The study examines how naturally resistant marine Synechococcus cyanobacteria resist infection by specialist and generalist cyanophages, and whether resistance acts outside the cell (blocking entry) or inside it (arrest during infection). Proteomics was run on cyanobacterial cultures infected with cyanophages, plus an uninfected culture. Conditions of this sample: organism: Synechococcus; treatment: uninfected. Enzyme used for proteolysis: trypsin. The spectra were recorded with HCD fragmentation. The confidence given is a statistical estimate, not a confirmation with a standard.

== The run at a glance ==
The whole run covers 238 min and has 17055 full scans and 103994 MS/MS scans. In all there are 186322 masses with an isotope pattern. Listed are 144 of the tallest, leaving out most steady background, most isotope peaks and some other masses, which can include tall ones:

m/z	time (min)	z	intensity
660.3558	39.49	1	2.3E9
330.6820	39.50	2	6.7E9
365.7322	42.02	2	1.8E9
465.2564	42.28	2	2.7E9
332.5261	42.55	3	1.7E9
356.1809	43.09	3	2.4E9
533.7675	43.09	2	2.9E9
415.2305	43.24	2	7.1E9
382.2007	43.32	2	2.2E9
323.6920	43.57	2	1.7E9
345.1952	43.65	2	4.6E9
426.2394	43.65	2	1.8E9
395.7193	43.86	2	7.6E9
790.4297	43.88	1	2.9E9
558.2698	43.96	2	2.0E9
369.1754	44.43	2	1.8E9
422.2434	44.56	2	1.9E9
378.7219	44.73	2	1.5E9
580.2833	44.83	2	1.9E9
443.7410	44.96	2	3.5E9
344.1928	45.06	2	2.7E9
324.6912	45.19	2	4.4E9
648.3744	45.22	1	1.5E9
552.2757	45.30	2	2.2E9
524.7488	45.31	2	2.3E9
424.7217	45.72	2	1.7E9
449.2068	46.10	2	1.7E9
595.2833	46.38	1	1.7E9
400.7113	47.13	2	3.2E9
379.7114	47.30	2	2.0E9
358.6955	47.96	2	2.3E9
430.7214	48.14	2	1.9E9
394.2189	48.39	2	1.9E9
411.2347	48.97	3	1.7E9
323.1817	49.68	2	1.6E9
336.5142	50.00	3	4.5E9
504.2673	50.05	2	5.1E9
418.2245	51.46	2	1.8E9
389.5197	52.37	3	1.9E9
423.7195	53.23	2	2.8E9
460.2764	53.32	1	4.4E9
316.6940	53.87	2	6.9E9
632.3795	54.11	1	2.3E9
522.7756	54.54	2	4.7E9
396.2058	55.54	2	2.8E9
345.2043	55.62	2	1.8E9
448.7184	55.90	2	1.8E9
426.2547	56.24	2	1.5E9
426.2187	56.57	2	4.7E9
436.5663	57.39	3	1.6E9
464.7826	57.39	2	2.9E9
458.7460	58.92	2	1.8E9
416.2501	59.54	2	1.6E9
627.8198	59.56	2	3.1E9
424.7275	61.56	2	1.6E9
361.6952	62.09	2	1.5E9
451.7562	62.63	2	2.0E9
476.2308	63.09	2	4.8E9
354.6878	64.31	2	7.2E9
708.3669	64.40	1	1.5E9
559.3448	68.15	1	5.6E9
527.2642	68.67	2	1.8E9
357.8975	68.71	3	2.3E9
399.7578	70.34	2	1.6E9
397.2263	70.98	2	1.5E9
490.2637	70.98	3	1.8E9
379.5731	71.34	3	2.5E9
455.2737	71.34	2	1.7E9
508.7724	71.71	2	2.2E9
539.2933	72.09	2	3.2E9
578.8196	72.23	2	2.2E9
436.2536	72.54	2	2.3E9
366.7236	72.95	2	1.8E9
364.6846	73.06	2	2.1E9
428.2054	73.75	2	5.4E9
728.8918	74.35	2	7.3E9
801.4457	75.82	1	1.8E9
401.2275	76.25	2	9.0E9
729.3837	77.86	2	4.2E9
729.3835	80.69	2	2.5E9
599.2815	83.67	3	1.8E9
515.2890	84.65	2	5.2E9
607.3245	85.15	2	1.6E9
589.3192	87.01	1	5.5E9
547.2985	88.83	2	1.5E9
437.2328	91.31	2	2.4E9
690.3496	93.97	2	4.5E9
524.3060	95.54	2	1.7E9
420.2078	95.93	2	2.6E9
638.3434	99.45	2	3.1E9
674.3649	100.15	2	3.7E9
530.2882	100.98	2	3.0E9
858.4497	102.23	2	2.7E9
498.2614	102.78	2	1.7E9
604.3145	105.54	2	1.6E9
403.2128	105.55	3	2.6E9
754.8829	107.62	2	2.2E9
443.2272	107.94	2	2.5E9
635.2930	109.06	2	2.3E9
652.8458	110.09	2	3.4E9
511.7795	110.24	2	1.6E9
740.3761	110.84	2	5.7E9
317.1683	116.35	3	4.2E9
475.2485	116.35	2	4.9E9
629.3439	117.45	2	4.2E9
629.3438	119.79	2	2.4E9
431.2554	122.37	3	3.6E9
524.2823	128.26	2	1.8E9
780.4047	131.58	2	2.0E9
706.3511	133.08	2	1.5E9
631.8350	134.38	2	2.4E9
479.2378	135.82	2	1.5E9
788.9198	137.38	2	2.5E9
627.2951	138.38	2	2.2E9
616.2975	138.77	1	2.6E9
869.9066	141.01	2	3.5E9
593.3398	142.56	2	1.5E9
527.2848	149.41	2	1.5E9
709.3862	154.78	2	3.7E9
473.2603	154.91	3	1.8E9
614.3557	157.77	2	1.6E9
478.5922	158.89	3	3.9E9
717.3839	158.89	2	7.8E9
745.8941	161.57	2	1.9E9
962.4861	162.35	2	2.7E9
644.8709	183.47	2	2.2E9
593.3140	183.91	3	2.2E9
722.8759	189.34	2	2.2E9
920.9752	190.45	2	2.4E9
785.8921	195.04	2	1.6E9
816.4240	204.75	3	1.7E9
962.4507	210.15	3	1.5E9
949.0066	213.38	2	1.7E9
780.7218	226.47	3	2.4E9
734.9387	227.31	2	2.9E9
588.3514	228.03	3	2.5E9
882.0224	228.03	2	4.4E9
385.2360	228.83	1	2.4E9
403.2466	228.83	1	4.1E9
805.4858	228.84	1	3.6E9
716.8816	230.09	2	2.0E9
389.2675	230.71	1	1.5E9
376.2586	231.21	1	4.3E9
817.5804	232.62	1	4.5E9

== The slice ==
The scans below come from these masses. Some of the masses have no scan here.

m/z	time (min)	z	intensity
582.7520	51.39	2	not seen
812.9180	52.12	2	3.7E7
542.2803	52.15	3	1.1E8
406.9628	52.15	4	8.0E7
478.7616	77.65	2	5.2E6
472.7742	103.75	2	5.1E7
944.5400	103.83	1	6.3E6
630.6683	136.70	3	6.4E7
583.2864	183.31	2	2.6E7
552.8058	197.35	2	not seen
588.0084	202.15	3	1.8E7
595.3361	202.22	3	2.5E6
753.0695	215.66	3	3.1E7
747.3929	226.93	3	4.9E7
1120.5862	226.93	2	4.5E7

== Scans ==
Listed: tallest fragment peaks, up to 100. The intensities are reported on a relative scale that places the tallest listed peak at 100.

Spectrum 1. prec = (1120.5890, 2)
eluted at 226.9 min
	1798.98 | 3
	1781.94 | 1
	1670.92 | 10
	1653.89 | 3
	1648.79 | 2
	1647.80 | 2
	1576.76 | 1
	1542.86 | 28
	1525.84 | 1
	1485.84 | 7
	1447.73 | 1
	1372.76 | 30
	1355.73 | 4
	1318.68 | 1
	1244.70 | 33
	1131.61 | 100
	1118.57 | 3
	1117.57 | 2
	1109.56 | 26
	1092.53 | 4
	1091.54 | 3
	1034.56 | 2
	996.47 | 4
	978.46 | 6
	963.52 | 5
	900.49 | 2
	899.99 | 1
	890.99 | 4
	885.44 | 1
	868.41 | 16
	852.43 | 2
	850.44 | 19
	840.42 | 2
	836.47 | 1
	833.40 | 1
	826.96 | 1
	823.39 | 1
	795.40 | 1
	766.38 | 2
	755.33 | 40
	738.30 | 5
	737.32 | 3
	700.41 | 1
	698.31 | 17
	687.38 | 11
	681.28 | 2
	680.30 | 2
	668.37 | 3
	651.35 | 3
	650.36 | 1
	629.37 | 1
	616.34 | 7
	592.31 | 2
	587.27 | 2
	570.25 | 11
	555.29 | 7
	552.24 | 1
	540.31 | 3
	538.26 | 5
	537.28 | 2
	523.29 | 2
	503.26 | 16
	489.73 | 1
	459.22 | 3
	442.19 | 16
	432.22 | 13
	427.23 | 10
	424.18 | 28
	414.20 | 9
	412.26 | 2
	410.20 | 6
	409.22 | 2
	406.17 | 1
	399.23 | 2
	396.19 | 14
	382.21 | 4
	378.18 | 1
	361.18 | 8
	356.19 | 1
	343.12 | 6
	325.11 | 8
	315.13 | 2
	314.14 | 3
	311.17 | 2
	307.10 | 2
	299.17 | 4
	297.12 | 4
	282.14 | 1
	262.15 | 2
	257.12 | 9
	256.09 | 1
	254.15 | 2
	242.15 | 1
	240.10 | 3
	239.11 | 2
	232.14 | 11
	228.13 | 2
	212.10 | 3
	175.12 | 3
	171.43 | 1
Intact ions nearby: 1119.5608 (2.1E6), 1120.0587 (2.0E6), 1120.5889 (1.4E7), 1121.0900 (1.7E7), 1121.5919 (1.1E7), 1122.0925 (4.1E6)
Candidate: (pyro)-QGSSVQQGLQLPAIYALAAEGR (0.99)
Peak labels:
mz,ion
175.12,y1
232.14,y2
361.18,y3
432.22,y4
503.26,y5
616.34,y6
687.38,y7
850.44,y8
963.52,y9
1034.56,y10
1131.61,y11
1244.70,y12
1372.76,y13
1485.84,y14
1542.86,y15
1670.92,y16
1798.98,y17
899.99,y17++
256.09,b3
343.12,b4
442.19,b5
570.25,b6
698.31,b7
755.33,b8
868.41,b9
996.47,b10
1109.56,b11
1355.73,y13-NH3
1525.84,y15-NH3
1653.89,y16-NH3
826.96,y16-H2O++
1781.94,y17-NH3
890.99,y17-H2O++
325.11,b4-H2O
424.18,b5-H2O
552.24,b6-H2O
680.30,b7-H2O
681.28,b7-NH3
737.32,b8-H2O
738.30,b8-NH3
978.46,b10-H2O
1091.54,b11-H2O
1092.53,b11-NH3
315.13,a4
414.20,a5
840.42,a9
228.13,int. VQ
242.15,int. LQ
257.12,int. QQ
299.17,int. QGL
314.14,int. QQG
356.19,int. VQQ
412.26,int. GLQL
427.23,int. QQGL
629.37,int. PAIYAL
900.49,y17++ isotope

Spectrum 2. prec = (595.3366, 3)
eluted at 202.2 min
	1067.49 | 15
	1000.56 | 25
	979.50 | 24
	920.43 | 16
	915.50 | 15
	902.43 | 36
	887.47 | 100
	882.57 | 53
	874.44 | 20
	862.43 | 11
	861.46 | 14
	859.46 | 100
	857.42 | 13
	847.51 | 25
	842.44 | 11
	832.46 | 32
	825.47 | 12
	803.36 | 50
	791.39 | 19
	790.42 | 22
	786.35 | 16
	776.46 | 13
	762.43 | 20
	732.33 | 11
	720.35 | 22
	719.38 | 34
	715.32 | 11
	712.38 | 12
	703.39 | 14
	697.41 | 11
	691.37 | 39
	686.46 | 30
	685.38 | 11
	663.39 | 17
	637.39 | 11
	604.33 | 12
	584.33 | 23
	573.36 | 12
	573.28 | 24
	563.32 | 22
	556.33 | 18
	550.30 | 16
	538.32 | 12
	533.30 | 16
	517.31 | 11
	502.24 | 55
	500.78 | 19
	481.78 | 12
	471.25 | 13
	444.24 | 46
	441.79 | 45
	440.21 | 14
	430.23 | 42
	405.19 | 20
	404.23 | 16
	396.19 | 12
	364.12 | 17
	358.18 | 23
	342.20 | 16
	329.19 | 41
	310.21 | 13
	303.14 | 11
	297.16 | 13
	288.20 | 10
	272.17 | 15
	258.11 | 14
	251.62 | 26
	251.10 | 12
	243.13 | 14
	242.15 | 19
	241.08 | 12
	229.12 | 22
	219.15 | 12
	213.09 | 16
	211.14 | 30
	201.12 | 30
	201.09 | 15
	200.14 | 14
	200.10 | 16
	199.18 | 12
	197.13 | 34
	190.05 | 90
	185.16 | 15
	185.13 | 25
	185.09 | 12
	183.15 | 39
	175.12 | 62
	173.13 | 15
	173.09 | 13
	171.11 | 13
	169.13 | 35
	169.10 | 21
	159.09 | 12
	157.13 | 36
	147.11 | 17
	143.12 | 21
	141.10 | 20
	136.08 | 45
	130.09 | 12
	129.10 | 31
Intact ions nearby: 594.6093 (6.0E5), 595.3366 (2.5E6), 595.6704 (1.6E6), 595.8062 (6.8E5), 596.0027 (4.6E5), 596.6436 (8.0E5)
Candidate: IDLLELQVPASASSALR at M+1 (0.90)
Peak labels:
mz,ion
175.12,y1
288.20,y2
533.30,y5
604.33,y6
691.37,y7
859.46,y9
430.23,y9++
229.12,b2
342.20,b3
584.33,b5
697.41,b6
825.47,b7
842.44,y9-NH3
201.12,a2

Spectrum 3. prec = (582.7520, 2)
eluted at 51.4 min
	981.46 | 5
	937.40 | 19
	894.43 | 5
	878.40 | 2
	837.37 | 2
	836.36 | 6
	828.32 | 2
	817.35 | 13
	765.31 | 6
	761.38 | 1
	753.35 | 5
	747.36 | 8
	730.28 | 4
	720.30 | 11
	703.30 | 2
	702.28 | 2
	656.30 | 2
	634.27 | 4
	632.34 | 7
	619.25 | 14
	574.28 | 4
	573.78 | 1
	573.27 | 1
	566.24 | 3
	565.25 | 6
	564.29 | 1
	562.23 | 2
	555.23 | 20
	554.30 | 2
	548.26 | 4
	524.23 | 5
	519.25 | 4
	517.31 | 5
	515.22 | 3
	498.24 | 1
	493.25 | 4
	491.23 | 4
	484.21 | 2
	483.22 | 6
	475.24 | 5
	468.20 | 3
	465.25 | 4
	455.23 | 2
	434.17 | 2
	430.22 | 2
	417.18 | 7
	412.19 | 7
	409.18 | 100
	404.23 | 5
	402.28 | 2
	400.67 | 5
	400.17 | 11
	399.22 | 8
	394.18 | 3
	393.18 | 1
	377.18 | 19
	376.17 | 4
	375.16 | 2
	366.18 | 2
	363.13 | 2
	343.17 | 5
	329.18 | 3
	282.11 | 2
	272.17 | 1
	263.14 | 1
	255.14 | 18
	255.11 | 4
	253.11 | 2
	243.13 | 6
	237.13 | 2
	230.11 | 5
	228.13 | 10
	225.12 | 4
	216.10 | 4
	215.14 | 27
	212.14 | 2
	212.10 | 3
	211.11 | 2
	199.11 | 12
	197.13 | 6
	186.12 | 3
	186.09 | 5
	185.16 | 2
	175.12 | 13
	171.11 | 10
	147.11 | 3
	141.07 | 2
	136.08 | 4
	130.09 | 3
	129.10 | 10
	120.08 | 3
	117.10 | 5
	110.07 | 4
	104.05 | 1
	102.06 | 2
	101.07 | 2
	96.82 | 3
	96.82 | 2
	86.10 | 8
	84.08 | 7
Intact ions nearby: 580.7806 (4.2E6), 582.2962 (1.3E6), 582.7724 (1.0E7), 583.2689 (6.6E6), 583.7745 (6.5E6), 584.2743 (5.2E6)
Candidate: no reliable match
Several fragments fit a peptide of similar m/z: VQTAMDDGATR [z=2] - y1 175.12, b2 228.13, b3 329.18, y4 404.23, y5 519.25, y8 836.36, y9 937.40

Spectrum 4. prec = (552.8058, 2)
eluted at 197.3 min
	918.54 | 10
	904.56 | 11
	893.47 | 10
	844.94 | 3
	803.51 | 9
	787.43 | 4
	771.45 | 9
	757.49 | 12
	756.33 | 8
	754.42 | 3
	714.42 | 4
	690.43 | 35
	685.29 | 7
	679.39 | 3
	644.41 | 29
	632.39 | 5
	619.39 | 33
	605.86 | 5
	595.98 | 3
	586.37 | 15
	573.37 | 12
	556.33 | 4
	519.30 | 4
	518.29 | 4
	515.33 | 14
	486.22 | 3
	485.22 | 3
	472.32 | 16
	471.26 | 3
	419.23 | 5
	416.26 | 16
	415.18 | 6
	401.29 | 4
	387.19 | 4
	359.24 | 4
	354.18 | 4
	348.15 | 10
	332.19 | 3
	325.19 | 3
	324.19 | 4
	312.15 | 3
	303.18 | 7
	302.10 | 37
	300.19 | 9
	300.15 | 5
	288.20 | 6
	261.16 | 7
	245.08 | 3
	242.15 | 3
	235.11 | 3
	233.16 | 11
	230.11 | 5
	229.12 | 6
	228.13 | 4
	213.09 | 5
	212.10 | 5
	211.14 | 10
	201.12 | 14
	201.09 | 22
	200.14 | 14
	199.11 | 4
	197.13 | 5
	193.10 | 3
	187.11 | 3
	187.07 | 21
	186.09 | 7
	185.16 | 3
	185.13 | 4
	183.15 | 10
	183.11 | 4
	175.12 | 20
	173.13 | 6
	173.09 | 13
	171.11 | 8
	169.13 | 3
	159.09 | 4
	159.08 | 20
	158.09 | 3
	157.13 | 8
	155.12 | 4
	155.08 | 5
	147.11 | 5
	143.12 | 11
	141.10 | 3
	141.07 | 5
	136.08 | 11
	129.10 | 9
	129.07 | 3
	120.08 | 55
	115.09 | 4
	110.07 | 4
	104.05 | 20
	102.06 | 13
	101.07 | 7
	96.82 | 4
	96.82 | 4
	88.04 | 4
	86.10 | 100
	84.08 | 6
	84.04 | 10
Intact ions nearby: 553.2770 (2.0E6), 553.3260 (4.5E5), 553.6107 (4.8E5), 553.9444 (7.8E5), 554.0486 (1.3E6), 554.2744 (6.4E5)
Candidate: DADLAFALLR (0.99)
Peak labels:
mz,ion
175.12,y1
288.20,y2
401.29,y3
472.32,y4
619.39,y5
690.43,y6
803.51,y7
918.54,y8
187.07,b2
302.10,b3
415.18,b4
486.22,b5
158.09,y1-NH3
88.04,a1
159.08,a2
387.19,a4
157.13,int. LA-CO
185.13,int. LA
201.12,int. DL-CO
229.12,int. DL
300.15,int. ADL
332.19,int. LAF
86.10,L/I immonium
120.08,F immonium
Looks chimeric with: NPAAMAEAMGQAVIAGR [z=3] - b2 212.10, y3 303.18, b4 354.18, y4 416.26, b5 485.22, y5 515.33, y6 586.37, b7 685.29, y7 714.42, b8 756.33, y8 771.45

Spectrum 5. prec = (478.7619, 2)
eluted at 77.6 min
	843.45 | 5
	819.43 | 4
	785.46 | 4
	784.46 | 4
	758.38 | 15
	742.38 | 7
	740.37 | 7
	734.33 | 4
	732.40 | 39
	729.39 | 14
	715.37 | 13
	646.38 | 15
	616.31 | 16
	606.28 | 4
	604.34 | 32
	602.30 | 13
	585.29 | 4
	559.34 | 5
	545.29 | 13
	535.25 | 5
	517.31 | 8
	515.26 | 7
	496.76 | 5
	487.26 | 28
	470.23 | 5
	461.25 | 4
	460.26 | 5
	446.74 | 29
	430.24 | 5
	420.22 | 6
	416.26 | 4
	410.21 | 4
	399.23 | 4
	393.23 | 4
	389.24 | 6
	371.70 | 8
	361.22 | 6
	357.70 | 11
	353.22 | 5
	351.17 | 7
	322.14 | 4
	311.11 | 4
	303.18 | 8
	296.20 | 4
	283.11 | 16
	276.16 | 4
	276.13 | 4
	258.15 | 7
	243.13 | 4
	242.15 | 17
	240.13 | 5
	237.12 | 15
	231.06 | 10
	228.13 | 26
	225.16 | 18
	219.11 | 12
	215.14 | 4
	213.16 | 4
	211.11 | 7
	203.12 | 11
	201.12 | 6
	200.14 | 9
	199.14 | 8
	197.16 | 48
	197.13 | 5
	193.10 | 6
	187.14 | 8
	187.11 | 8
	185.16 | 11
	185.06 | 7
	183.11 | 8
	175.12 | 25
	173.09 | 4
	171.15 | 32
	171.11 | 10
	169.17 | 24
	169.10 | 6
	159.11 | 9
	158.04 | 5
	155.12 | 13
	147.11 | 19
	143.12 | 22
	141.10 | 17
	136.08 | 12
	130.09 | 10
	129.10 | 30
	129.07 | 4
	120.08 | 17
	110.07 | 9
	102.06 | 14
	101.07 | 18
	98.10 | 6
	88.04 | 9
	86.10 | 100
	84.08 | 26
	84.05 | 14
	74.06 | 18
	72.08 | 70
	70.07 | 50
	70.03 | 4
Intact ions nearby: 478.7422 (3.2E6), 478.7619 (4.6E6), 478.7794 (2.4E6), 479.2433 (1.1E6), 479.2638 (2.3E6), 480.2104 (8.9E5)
Candidate: LNLEGPSAR (0.99)
Peak labels:
mz,ion
175.12,y1
430.24,y4
487.26,y5
616.31,y6
729.39,y7
228.13,b2
470.23,y5-NH3
211.11,b2-NH3
200.14,a2
70.07,P immonium
84.05,E-H2O immonium
86.10,L/I immonium
102.06,E immonium

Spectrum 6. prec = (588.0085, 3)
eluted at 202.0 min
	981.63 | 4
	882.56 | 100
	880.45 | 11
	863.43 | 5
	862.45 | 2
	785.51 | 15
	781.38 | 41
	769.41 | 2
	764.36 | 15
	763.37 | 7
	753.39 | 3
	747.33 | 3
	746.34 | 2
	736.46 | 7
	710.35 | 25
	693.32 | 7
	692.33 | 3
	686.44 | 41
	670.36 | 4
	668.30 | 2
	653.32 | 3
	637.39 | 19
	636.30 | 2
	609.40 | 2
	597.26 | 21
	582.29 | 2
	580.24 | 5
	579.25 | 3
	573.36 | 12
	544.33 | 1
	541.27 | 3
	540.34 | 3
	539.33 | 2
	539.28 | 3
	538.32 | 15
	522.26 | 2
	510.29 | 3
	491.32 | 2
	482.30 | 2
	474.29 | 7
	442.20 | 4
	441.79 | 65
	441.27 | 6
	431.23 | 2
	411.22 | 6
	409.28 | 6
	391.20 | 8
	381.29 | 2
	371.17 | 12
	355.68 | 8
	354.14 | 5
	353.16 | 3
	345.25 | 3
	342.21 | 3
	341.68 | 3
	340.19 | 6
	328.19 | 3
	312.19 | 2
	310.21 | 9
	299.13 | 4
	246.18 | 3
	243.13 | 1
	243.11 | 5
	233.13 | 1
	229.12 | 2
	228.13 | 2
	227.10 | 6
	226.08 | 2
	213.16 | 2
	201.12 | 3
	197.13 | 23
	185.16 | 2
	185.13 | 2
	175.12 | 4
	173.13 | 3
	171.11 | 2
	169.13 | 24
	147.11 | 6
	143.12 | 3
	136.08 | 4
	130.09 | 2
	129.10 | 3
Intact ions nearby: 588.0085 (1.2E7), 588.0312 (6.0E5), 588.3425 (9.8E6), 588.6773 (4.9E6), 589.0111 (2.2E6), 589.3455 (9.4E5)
Candidate: QNQPEIAVPVLVEVVK (0.99)
Peak labels:
mz,ion
147.11,y1
246.18,y2
345.25,y3
173.13,y3++
474.29,y4
573.36,y5
686.44,y6
785.51,y7
882.56,y8
441.79,y8++
981.63,y9
491.32,y9++
243.11,b2
371.17,b3
597.26,b5
710.35,b6
781.38,b7
880.45,b8
129.10,y1-H2O
130.09,y1-NH3
226.08,b2-NH3
353.16,b3-H2O
354.14,b3-NH3
579.25,b5-H2O
580.24,b5-NH3
692.33,b6-H2O
693.32,b6-NH3
763.37,b7-H2O
764.36,b7-NH3
862.45,b8-H2O
863.43,b8-NH3
753.39,a7
143.12,int. AV-CO
169.13,int. VP-CO
171.11,int. AV
185.13,int. IA
185.16,int. VL-CO
197.13,int. VP
201.12,int. VE-CO
213.16,int. VL
227.10,int. PE
229.12,int. VE
243.13,int. EI
310.21,int. PVL
328.19,int. VEV
340.19,int. PEI
409.28,int. VPVL
411.22,int. PEIA
441.27,int. VLVE
538.32,int. PVLVE
637.39,int. PVLVEV

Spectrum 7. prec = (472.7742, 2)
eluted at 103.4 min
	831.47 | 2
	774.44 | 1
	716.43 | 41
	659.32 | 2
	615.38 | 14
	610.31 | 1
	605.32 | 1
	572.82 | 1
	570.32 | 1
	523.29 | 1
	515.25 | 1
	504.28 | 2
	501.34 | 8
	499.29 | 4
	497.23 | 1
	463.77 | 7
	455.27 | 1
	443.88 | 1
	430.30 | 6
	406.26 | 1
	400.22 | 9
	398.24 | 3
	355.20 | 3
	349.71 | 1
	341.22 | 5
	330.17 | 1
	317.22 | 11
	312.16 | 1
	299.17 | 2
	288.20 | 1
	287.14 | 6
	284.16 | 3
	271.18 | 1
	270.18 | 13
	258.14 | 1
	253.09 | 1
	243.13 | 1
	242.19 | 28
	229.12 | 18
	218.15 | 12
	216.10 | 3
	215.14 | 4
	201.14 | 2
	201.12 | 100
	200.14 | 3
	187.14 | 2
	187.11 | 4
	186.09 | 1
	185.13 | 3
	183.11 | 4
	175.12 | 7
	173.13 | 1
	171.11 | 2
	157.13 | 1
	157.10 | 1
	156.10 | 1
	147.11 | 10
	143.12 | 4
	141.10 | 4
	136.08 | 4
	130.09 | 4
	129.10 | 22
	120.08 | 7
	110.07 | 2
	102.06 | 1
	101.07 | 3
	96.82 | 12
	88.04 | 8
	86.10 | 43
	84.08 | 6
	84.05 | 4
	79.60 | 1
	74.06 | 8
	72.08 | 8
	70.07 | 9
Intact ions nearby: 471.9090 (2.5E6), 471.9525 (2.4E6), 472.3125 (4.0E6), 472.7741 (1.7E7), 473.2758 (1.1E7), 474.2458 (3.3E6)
Candidate: DLTNALVAK (0.99)
Peak labels:
mz,ion
147.11,y1
218.15,y2
317.22,y3
430.30,y4
501.34,y5
615.38,y6
716.43,y7
229.12,b2
330.17,b3
515.25,b5
129.10,y1-H2O
130.09,y1-NH3
200.14,y2-H2O
349.71,y7-H2O++
406.26,y8-H2O++
312.16,b3-H2O
497.23,b5-H2O
88.04,a1
201.12,a2
463.77,prec-H2O++
143.12,int. VA-CO
157.13,int. AL-CO
171.11,int. VA
185.13,int. AL
186.09,int. NA
187.14,int. LT-CO
215.14,int. LT
216.10,int. TN
287.14,int. TNA
299.17,int. NAL
398.24,int. NALV
400.22,int. LTNA
72.08,V immonium
74.06,T immonium
84.08,K-NH3 immonium
86.10,L/I immonium

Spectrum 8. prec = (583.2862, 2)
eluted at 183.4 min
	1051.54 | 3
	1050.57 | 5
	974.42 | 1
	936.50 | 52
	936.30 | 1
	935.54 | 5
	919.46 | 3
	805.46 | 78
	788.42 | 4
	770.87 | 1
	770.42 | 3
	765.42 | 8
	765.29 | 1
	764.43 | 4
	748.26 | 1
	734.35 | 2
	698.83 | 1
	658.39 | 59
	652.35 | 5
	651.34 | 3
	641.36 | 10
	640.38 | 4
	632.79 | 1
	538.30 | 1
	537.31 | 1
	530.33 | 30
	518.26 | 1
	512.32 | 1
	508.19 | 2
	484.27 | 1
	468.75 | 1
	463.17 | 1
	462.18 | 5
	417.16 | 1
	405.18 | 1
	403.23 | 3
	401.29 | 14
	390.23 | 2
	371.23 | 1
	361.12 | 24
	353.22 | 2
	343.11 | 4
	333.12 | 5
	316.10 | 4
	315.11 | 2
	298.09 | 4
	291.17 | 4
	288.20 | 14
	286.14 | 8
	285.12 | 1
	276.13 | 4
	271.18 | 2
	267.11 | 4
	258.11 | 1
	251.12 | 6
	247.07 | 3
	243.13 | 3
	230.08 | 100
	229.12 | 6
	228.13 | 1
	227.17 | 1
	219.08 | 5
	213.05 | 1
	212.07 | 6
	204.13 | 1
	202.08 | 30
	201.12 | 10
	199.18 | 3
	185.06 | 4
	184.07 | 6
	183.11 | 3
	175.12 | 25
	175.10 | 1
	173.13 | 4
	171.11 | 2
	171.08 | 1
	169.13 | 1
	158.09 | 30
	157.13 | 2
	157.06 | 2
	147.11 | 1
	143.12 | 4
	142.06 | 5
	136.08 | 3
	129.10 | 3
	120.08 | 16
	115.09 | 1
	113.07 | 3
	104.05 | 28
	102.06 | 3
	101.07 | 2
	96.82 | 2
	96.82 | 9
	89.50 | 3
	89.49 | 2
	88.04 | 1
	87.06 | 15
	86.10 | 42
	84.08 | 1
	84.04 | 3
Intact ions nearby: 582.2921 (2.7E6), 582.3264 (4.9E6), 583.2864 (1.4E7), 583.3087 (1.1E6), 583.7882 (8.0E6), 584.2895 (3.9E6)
Candidate: (cam)-GDMFQELLR (0.60); alternatively GD(cam)MFQELLR (0.10); alternatively another sequence or form (0.30)
The site of the modification is ambiguous.
Peak labels under the best match:
mz,ion
175.12,y1
288.20,y2
401.29,y3
530.33,y4
658.39,y5
805.46,y6
403.23,y6++
936.50,y7
468.75,y7++
230.08,b2
361.12,b3
508.19,b4
765.29,b6
158.09,y1-NH3
271.18,y2-NH3
512.32,y4-H2O
640.38,y5-H2O
641.36,y5-NH3
788.42,y6-NH3
919.46,y7-NH3
212.07,b2-H2O
343.11,b3-H2O
748.26,b6-NH3
87.06,a1
202.08,a2
333.12,a3
199.18,int. LL-CO
219.08,int. DM-CO
227.17,int. LL
243.13,int. EL
247.07,int. DM
258.11,int. QE
276.13,int. FQ
405.18,int. FQE
518.26,int. FQEL
84.04,E-H2O immonium
86.10,L/I immonium
88.04,D immonium
101.07,Q immonium
102.06,E immonium
104.05,M immonium
120.08,F immonium

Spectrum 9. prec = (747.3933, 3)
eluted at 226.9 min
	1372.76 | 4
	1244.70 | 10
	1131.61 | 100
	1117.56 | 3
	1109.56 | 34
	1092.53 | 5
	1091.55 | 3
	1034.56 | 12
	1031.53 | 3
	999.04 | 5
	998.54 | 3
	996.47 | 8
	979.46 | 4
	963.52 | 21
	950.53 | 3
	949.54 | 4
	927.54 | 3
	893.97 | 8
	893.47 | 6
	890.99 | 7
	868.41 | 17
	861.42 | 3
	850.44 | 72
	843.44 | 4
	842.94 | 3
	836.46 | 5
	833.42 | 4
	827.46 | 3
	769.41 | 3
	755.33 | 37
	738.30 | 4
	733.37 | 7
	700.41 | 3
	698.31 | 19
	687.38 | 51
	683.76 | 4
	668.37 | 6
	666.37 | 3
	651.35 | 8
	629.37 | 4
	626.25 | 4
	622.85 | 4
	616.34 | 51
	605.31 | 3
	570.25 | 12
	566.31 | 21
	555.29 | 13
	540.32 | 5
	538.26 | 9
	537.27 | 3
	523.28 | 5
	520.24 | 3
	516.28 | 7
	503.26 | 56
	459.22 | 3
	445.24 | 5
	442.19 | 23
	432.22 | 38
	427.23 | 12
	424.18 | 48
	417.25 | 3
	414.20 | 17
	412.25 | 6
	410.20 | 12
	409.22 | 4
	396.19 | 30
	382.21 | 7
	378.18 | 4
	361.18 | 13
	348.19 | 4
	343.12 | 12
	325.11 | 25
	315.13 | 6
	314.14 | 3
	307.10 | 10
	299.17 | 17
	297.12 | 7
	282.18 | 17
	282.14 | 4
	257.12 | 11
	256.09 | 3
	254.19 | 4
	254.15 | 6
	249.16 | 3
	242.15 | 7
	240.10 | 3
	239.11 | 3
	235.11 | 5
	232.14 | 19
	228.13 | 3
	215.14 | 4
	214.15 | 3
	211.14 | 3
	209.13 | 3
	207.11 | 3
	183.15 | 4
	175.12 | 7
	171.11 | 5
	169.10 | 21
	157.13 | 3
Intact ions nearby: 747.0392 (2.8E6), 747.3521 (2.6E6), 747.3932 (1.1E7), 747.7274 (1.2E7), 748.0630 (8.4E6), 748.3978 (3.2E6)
Same neutral mass as scan 1, in a different charge state and at about the same time. Recurring here: scan 1's y6, y7, y8, y9, y10, y11, y12 and y13.
Candidate: (pyro)-QGSSVQQGLQLPAIYALAAEGR (0.99)
Peak labels:
mz,ion
175.12,y1
232.14,y2
361.18,y3
432.22,y4
503.26,y5
616.34,y6
687.38,y7
850.44,y8
963.52,y9
1034.56,y10
1131.61,y11
566.31,y11++
1244.70,y12
622.85,y12++
1372.76,y13
256.09,b3
343.12,b4
442.19,b5
570.25,b6
698.31,b7
755.33,b8
868.41,b9
996.47,b10
1109.56,b11
833.42,y8-NH3
890.99,y17-H2O++
325.11,b4-H2O
424.18,b5-H2O
738.30,b8-NH3
1091.55,b11-H2O
1092.53,b11-NH3
315.13,a4
414.20,a5
169.10,int. PA
171.11,int. GL
183.15,int. LP-CO
207.11,int. YA-CO
211.14,int. LP
214.15,int. LQ-CO
228.13,int. VQ
235.11,int. YA
242.15,int. LQ
257.12,int. QQ
282.18,int. LPA
299.17,int. QGL
314.14,int. QQG
348.19,int. AIY
412.25,int. GLQL
427.23,int. QQGL
445.24,int. PAIY
516.28,int. PAIYA
629.37,int. PAIYAL

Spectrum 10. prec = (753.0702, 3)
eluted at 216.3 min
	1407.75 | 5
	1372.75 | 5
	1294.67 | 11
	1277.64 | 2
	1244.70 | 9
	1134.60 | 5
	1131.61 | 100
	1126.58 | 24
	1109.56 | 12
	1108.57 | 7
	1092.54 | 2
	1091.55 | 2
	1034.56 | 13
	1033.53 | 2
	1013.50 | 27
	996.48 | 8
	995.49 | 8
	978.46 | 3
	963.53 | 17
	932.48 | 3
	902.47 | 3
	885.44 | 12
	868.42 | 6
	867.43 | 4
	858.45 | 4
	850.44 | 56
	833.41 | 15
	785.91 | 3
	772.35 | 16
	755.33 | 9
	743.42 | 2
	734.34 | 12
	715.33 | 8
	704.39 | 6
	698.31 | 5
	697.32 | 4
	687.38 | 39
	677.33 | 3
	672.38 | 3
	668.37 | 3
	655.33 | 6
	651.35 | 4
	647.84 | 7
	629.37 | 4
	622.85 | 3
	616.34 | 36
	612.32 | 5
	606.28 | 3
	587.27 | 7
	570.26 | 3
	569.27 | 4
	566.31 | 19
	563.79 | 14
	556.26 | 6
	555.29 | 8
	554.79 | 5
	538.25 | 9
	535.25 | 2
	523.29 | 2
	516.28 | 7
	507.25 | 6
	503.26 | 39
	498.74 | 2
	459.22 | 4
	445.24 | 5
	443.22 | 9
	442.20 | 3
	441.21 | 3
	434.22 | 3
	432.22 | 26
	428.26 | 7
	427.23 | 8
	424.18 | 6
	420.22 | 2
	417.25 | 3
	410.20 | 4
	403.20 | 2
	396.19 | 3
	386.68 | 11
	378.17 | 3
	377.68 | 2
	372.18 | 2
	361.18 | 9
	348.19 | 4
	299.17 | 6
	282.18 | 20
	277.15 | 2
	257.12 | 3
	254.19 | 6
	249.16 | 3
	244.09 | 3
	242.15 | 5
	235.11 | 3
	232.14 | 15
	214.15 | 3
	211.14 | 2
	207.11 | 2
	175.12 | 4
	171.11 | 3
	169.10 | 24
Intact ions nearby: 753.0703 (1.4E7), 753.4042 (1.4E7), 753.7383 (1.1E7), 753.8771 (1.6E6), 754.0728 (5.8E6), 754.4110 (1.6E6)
Against scan 1, this peptide measures about 17.03 Da heavier. Recurring here: that scan's y6, y7, y8, y9, y10, y11, y12 and y13. Shifted by that mass: that scan's b5 to 459.22, b6 to 587.27, b7 to 715.33, b8 to 772.35, b9 to 885.44.
Candidate: QGSSVQQGLQLPAIYALAAEGR (0.99)
Peak labels:
mz,ion
175.12,y1
232.14,y2
361.18,y3
432.22,y4
503.26,y5
616.34,y6
687.38,y7
850.44,y8
963.53,y9
1034.56,y10
1131.61,y11
566.31,y11++
1244.70,y12
622.85,y12++
1372.75,y13
743.42,y14++
459.22,b5
587.27,b6
715.33,b7
772.35,b8
885.44,b9
1013.50,b10
1126.58,b11
1294.67,b13
1407.75,b14
833.41,y8-NH3
441.21,b5-H2O
442.20,b5-NH3
569.27,b6-H2O
570.26,b6-NH3
697.32,b7-H2O
698.31,b7-NH3
755.33,b8-NH3
867.43,b9-H2O
868.42,b9-NH3
995.49,b10-H2O
996.48,b10-NH3
1108.57,b11-H2O
1109.56,b11-NH3
1277.64,b13-NH3
169.10,int. PA
171.11,int. GL
207.11,int. YA-CO
211.14,int. LP
214.15,int. LQ-CO
235.11,int. YA
242.15,int. LQ
249.16,int. IY-CO
257.12,int. QQ
277.15,int. IY
282.18,int. LPA
299.17,int. QGL
348.19,int. AIY
427.23,int. QQGL
443.22,int. SVQQ
445.24,int. PAIY
516.28,int. PAIYA
629.37,int. PAIYAL

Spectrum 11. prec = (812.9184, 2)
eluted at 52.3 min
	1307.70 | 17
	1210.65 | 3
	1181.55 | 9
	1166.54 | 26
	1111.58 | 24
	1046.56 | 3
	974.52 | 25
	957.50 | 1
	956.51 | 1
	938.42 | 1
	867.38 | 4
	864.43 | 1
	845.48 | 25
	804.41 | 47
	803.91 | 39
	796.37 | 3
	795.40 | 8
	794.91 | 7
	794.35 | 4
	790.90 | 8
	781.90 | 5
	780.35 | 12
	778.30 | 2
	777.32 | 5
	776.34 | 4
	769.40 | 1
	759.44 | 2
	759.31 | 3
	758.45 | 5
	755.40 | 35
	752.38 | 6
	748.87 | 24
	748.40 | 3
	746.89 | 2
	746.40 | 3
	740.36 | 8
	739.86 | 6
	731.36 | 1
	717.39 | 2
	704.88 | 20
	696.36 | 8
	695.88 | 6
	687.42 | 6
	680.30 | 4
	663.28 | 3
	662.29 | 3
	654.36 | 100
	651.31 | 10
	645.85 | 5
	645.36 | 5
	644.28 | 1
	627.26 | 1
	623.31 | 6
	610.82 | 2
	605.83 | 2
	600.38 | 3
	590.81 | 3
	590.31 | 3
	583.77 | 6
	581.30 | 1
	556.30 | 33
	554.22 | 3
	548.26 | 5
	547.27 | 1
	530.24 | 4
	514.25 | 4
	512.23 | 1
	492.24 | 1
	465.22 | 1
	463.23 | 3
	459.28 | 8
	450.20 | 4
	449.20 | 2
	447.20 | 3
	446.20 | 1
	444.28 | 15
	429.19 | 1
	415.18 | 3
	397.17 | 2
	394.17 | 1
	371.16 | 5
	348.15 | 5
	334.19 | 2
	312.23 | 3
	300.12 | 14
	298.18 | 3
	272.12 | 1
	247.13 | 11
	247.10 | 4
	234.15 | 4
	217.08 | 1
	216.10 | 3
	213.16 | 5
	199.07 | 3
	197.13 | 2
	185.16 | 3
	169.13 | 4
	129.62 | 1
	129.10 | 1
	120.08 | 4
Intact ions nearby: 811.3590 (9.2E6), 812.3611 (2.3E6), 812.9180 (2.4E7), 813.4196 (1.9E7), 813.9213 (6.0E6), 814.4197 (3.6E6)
Candidate: DTTPVHESASRPLSK (0.99)
Peak labels:
mz,ion
234.15,y2
444.28,y4
600.38,y5
687.42,y6
758.45,y7
845.48,y8
974.52,y9
1111.58,y10
556.30,y10++
1210.65,y11
605.83,y11++
1307.70,y12
654.36,y12++
704.88,y13++
755.40,y14++
217.08,b2
415.18,b4
514.25,b5
651.31,b6
780.35,b7
867.38,b8
938.42,b9
1181.55,b11
739.86,b14++
129.10,y1-H2O
956.51,y9-H2O
957.50,y9-NH3
645.85,y12-NH3++
695.88,y13-H2O++
746.40,y14-H2O++
746.89,y14-NH3++
199.07,b2-H2O
300.12,b3-H2O
397.17,b4-H2O
623.31,a6
803.91,prec-H2O++
804.41,prec-NH3++
169.13,int. PV-CO
197.13,int. PV
298.18,int. TPV
334.19,int. PVH
463.23,int. PVHE
740.36,b14++ isotope

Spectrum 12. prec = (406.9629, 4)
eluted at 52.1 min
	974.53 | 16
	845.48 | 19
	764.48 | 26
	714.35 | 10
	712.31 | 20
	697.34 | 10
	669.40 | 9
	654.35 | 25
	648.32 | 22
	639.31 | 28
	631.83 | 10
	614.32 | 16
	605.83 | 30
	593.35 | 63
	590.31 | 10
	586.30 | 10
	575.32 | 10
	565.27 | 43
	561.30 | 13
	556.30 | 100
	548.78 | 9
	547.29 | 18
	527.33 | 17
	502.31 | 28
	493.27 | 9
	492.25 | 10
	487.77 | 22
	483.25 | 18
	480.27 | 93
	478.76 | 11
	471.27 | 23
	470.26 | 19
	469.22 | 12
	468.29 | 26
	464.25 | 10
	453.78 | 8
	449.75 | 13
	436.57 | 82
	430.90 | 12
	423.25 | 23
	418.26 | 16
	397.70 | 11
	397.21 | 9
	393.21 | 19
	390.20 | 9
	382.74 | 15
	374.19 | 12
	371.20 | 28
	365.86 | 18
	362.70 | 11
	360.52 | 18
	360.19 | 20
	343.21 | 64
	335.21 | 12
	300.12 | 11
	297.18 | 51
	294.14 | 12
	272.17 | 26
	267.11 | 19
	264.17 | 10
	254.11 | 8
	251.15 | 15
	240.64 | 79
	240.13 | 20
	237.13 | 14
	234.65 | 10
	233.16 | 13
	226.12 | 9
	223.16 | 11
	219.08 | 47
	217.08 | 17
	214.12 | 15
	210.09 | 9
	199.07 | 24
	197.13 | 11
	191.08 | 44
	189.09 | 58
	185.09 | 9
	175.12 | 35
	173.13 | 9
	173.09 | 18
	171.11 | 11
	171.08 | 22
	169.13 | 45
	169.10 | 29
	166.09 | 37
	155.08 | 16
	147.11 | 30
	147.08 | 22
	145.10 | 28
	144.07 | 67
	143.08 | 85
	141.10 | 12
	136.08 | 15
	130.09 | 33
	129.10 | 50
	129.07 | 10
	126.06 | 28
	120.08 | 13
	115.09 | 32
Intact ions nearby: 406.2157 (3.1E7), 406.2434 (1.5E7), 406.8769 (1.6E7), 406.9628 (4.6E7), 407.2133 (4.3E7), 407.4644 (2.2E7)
Same neutral mass as scan 11, at another charge and at about the same time. Shared peaks include scan 11's b2, y8, y9, y10++, y11++ and y12++.
Candidate: DTTPVHESASRPLSK (0.99)
Peak labels:
mz,ion
147.11,y1
845.48,y8
423.25,y8++
974.53,y9
487.77,y9++
556.30,y10++
371.20,y10+++
605.83,y11++
654.35,y12++
436.57,y12+++
470.26,y13+++
217.08,b2
129.10,y1-H2O
130.09,y1-NH3
669.40,y6-H2O
335.21,y6-H2O++
478.76,y9-H2O++
547.29,y10-H2O++
199.07,b2-H2O
300.12,b3-H2O
189.09,a2

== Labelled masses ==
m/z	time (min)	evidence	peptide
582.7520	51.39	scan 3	unknown
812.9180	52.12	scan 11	DTTPVHESASRPLSK
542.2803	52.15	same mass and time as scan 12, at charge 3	DTTPVHESASRPLSK
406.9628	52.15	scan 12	DTTPVHESASRPLSK
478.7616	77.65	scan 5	LNLEGPSAR
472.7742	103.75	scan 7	DLTNALVAK
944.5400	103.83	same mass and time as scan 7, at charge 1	DLTNALVAK
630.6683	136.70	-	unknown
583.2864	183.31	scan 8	(cam)-GDMFQELLR (uncertain)
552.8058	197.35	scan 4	DADLAFALLR
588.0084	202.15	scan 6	QNQPEIAVPVLVEVVK
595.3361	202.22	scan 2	IDLLELQVPASASSALR at M+1
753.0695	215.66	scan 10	QGSSVQQGLQLPAIYALAAEGR
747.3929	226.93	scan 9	(pyro)-QGSSVQQGLQLPAIYALAAEGR
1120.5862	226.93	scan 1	(pyro)-QGSSVQQGLQLPAIYALAAEGR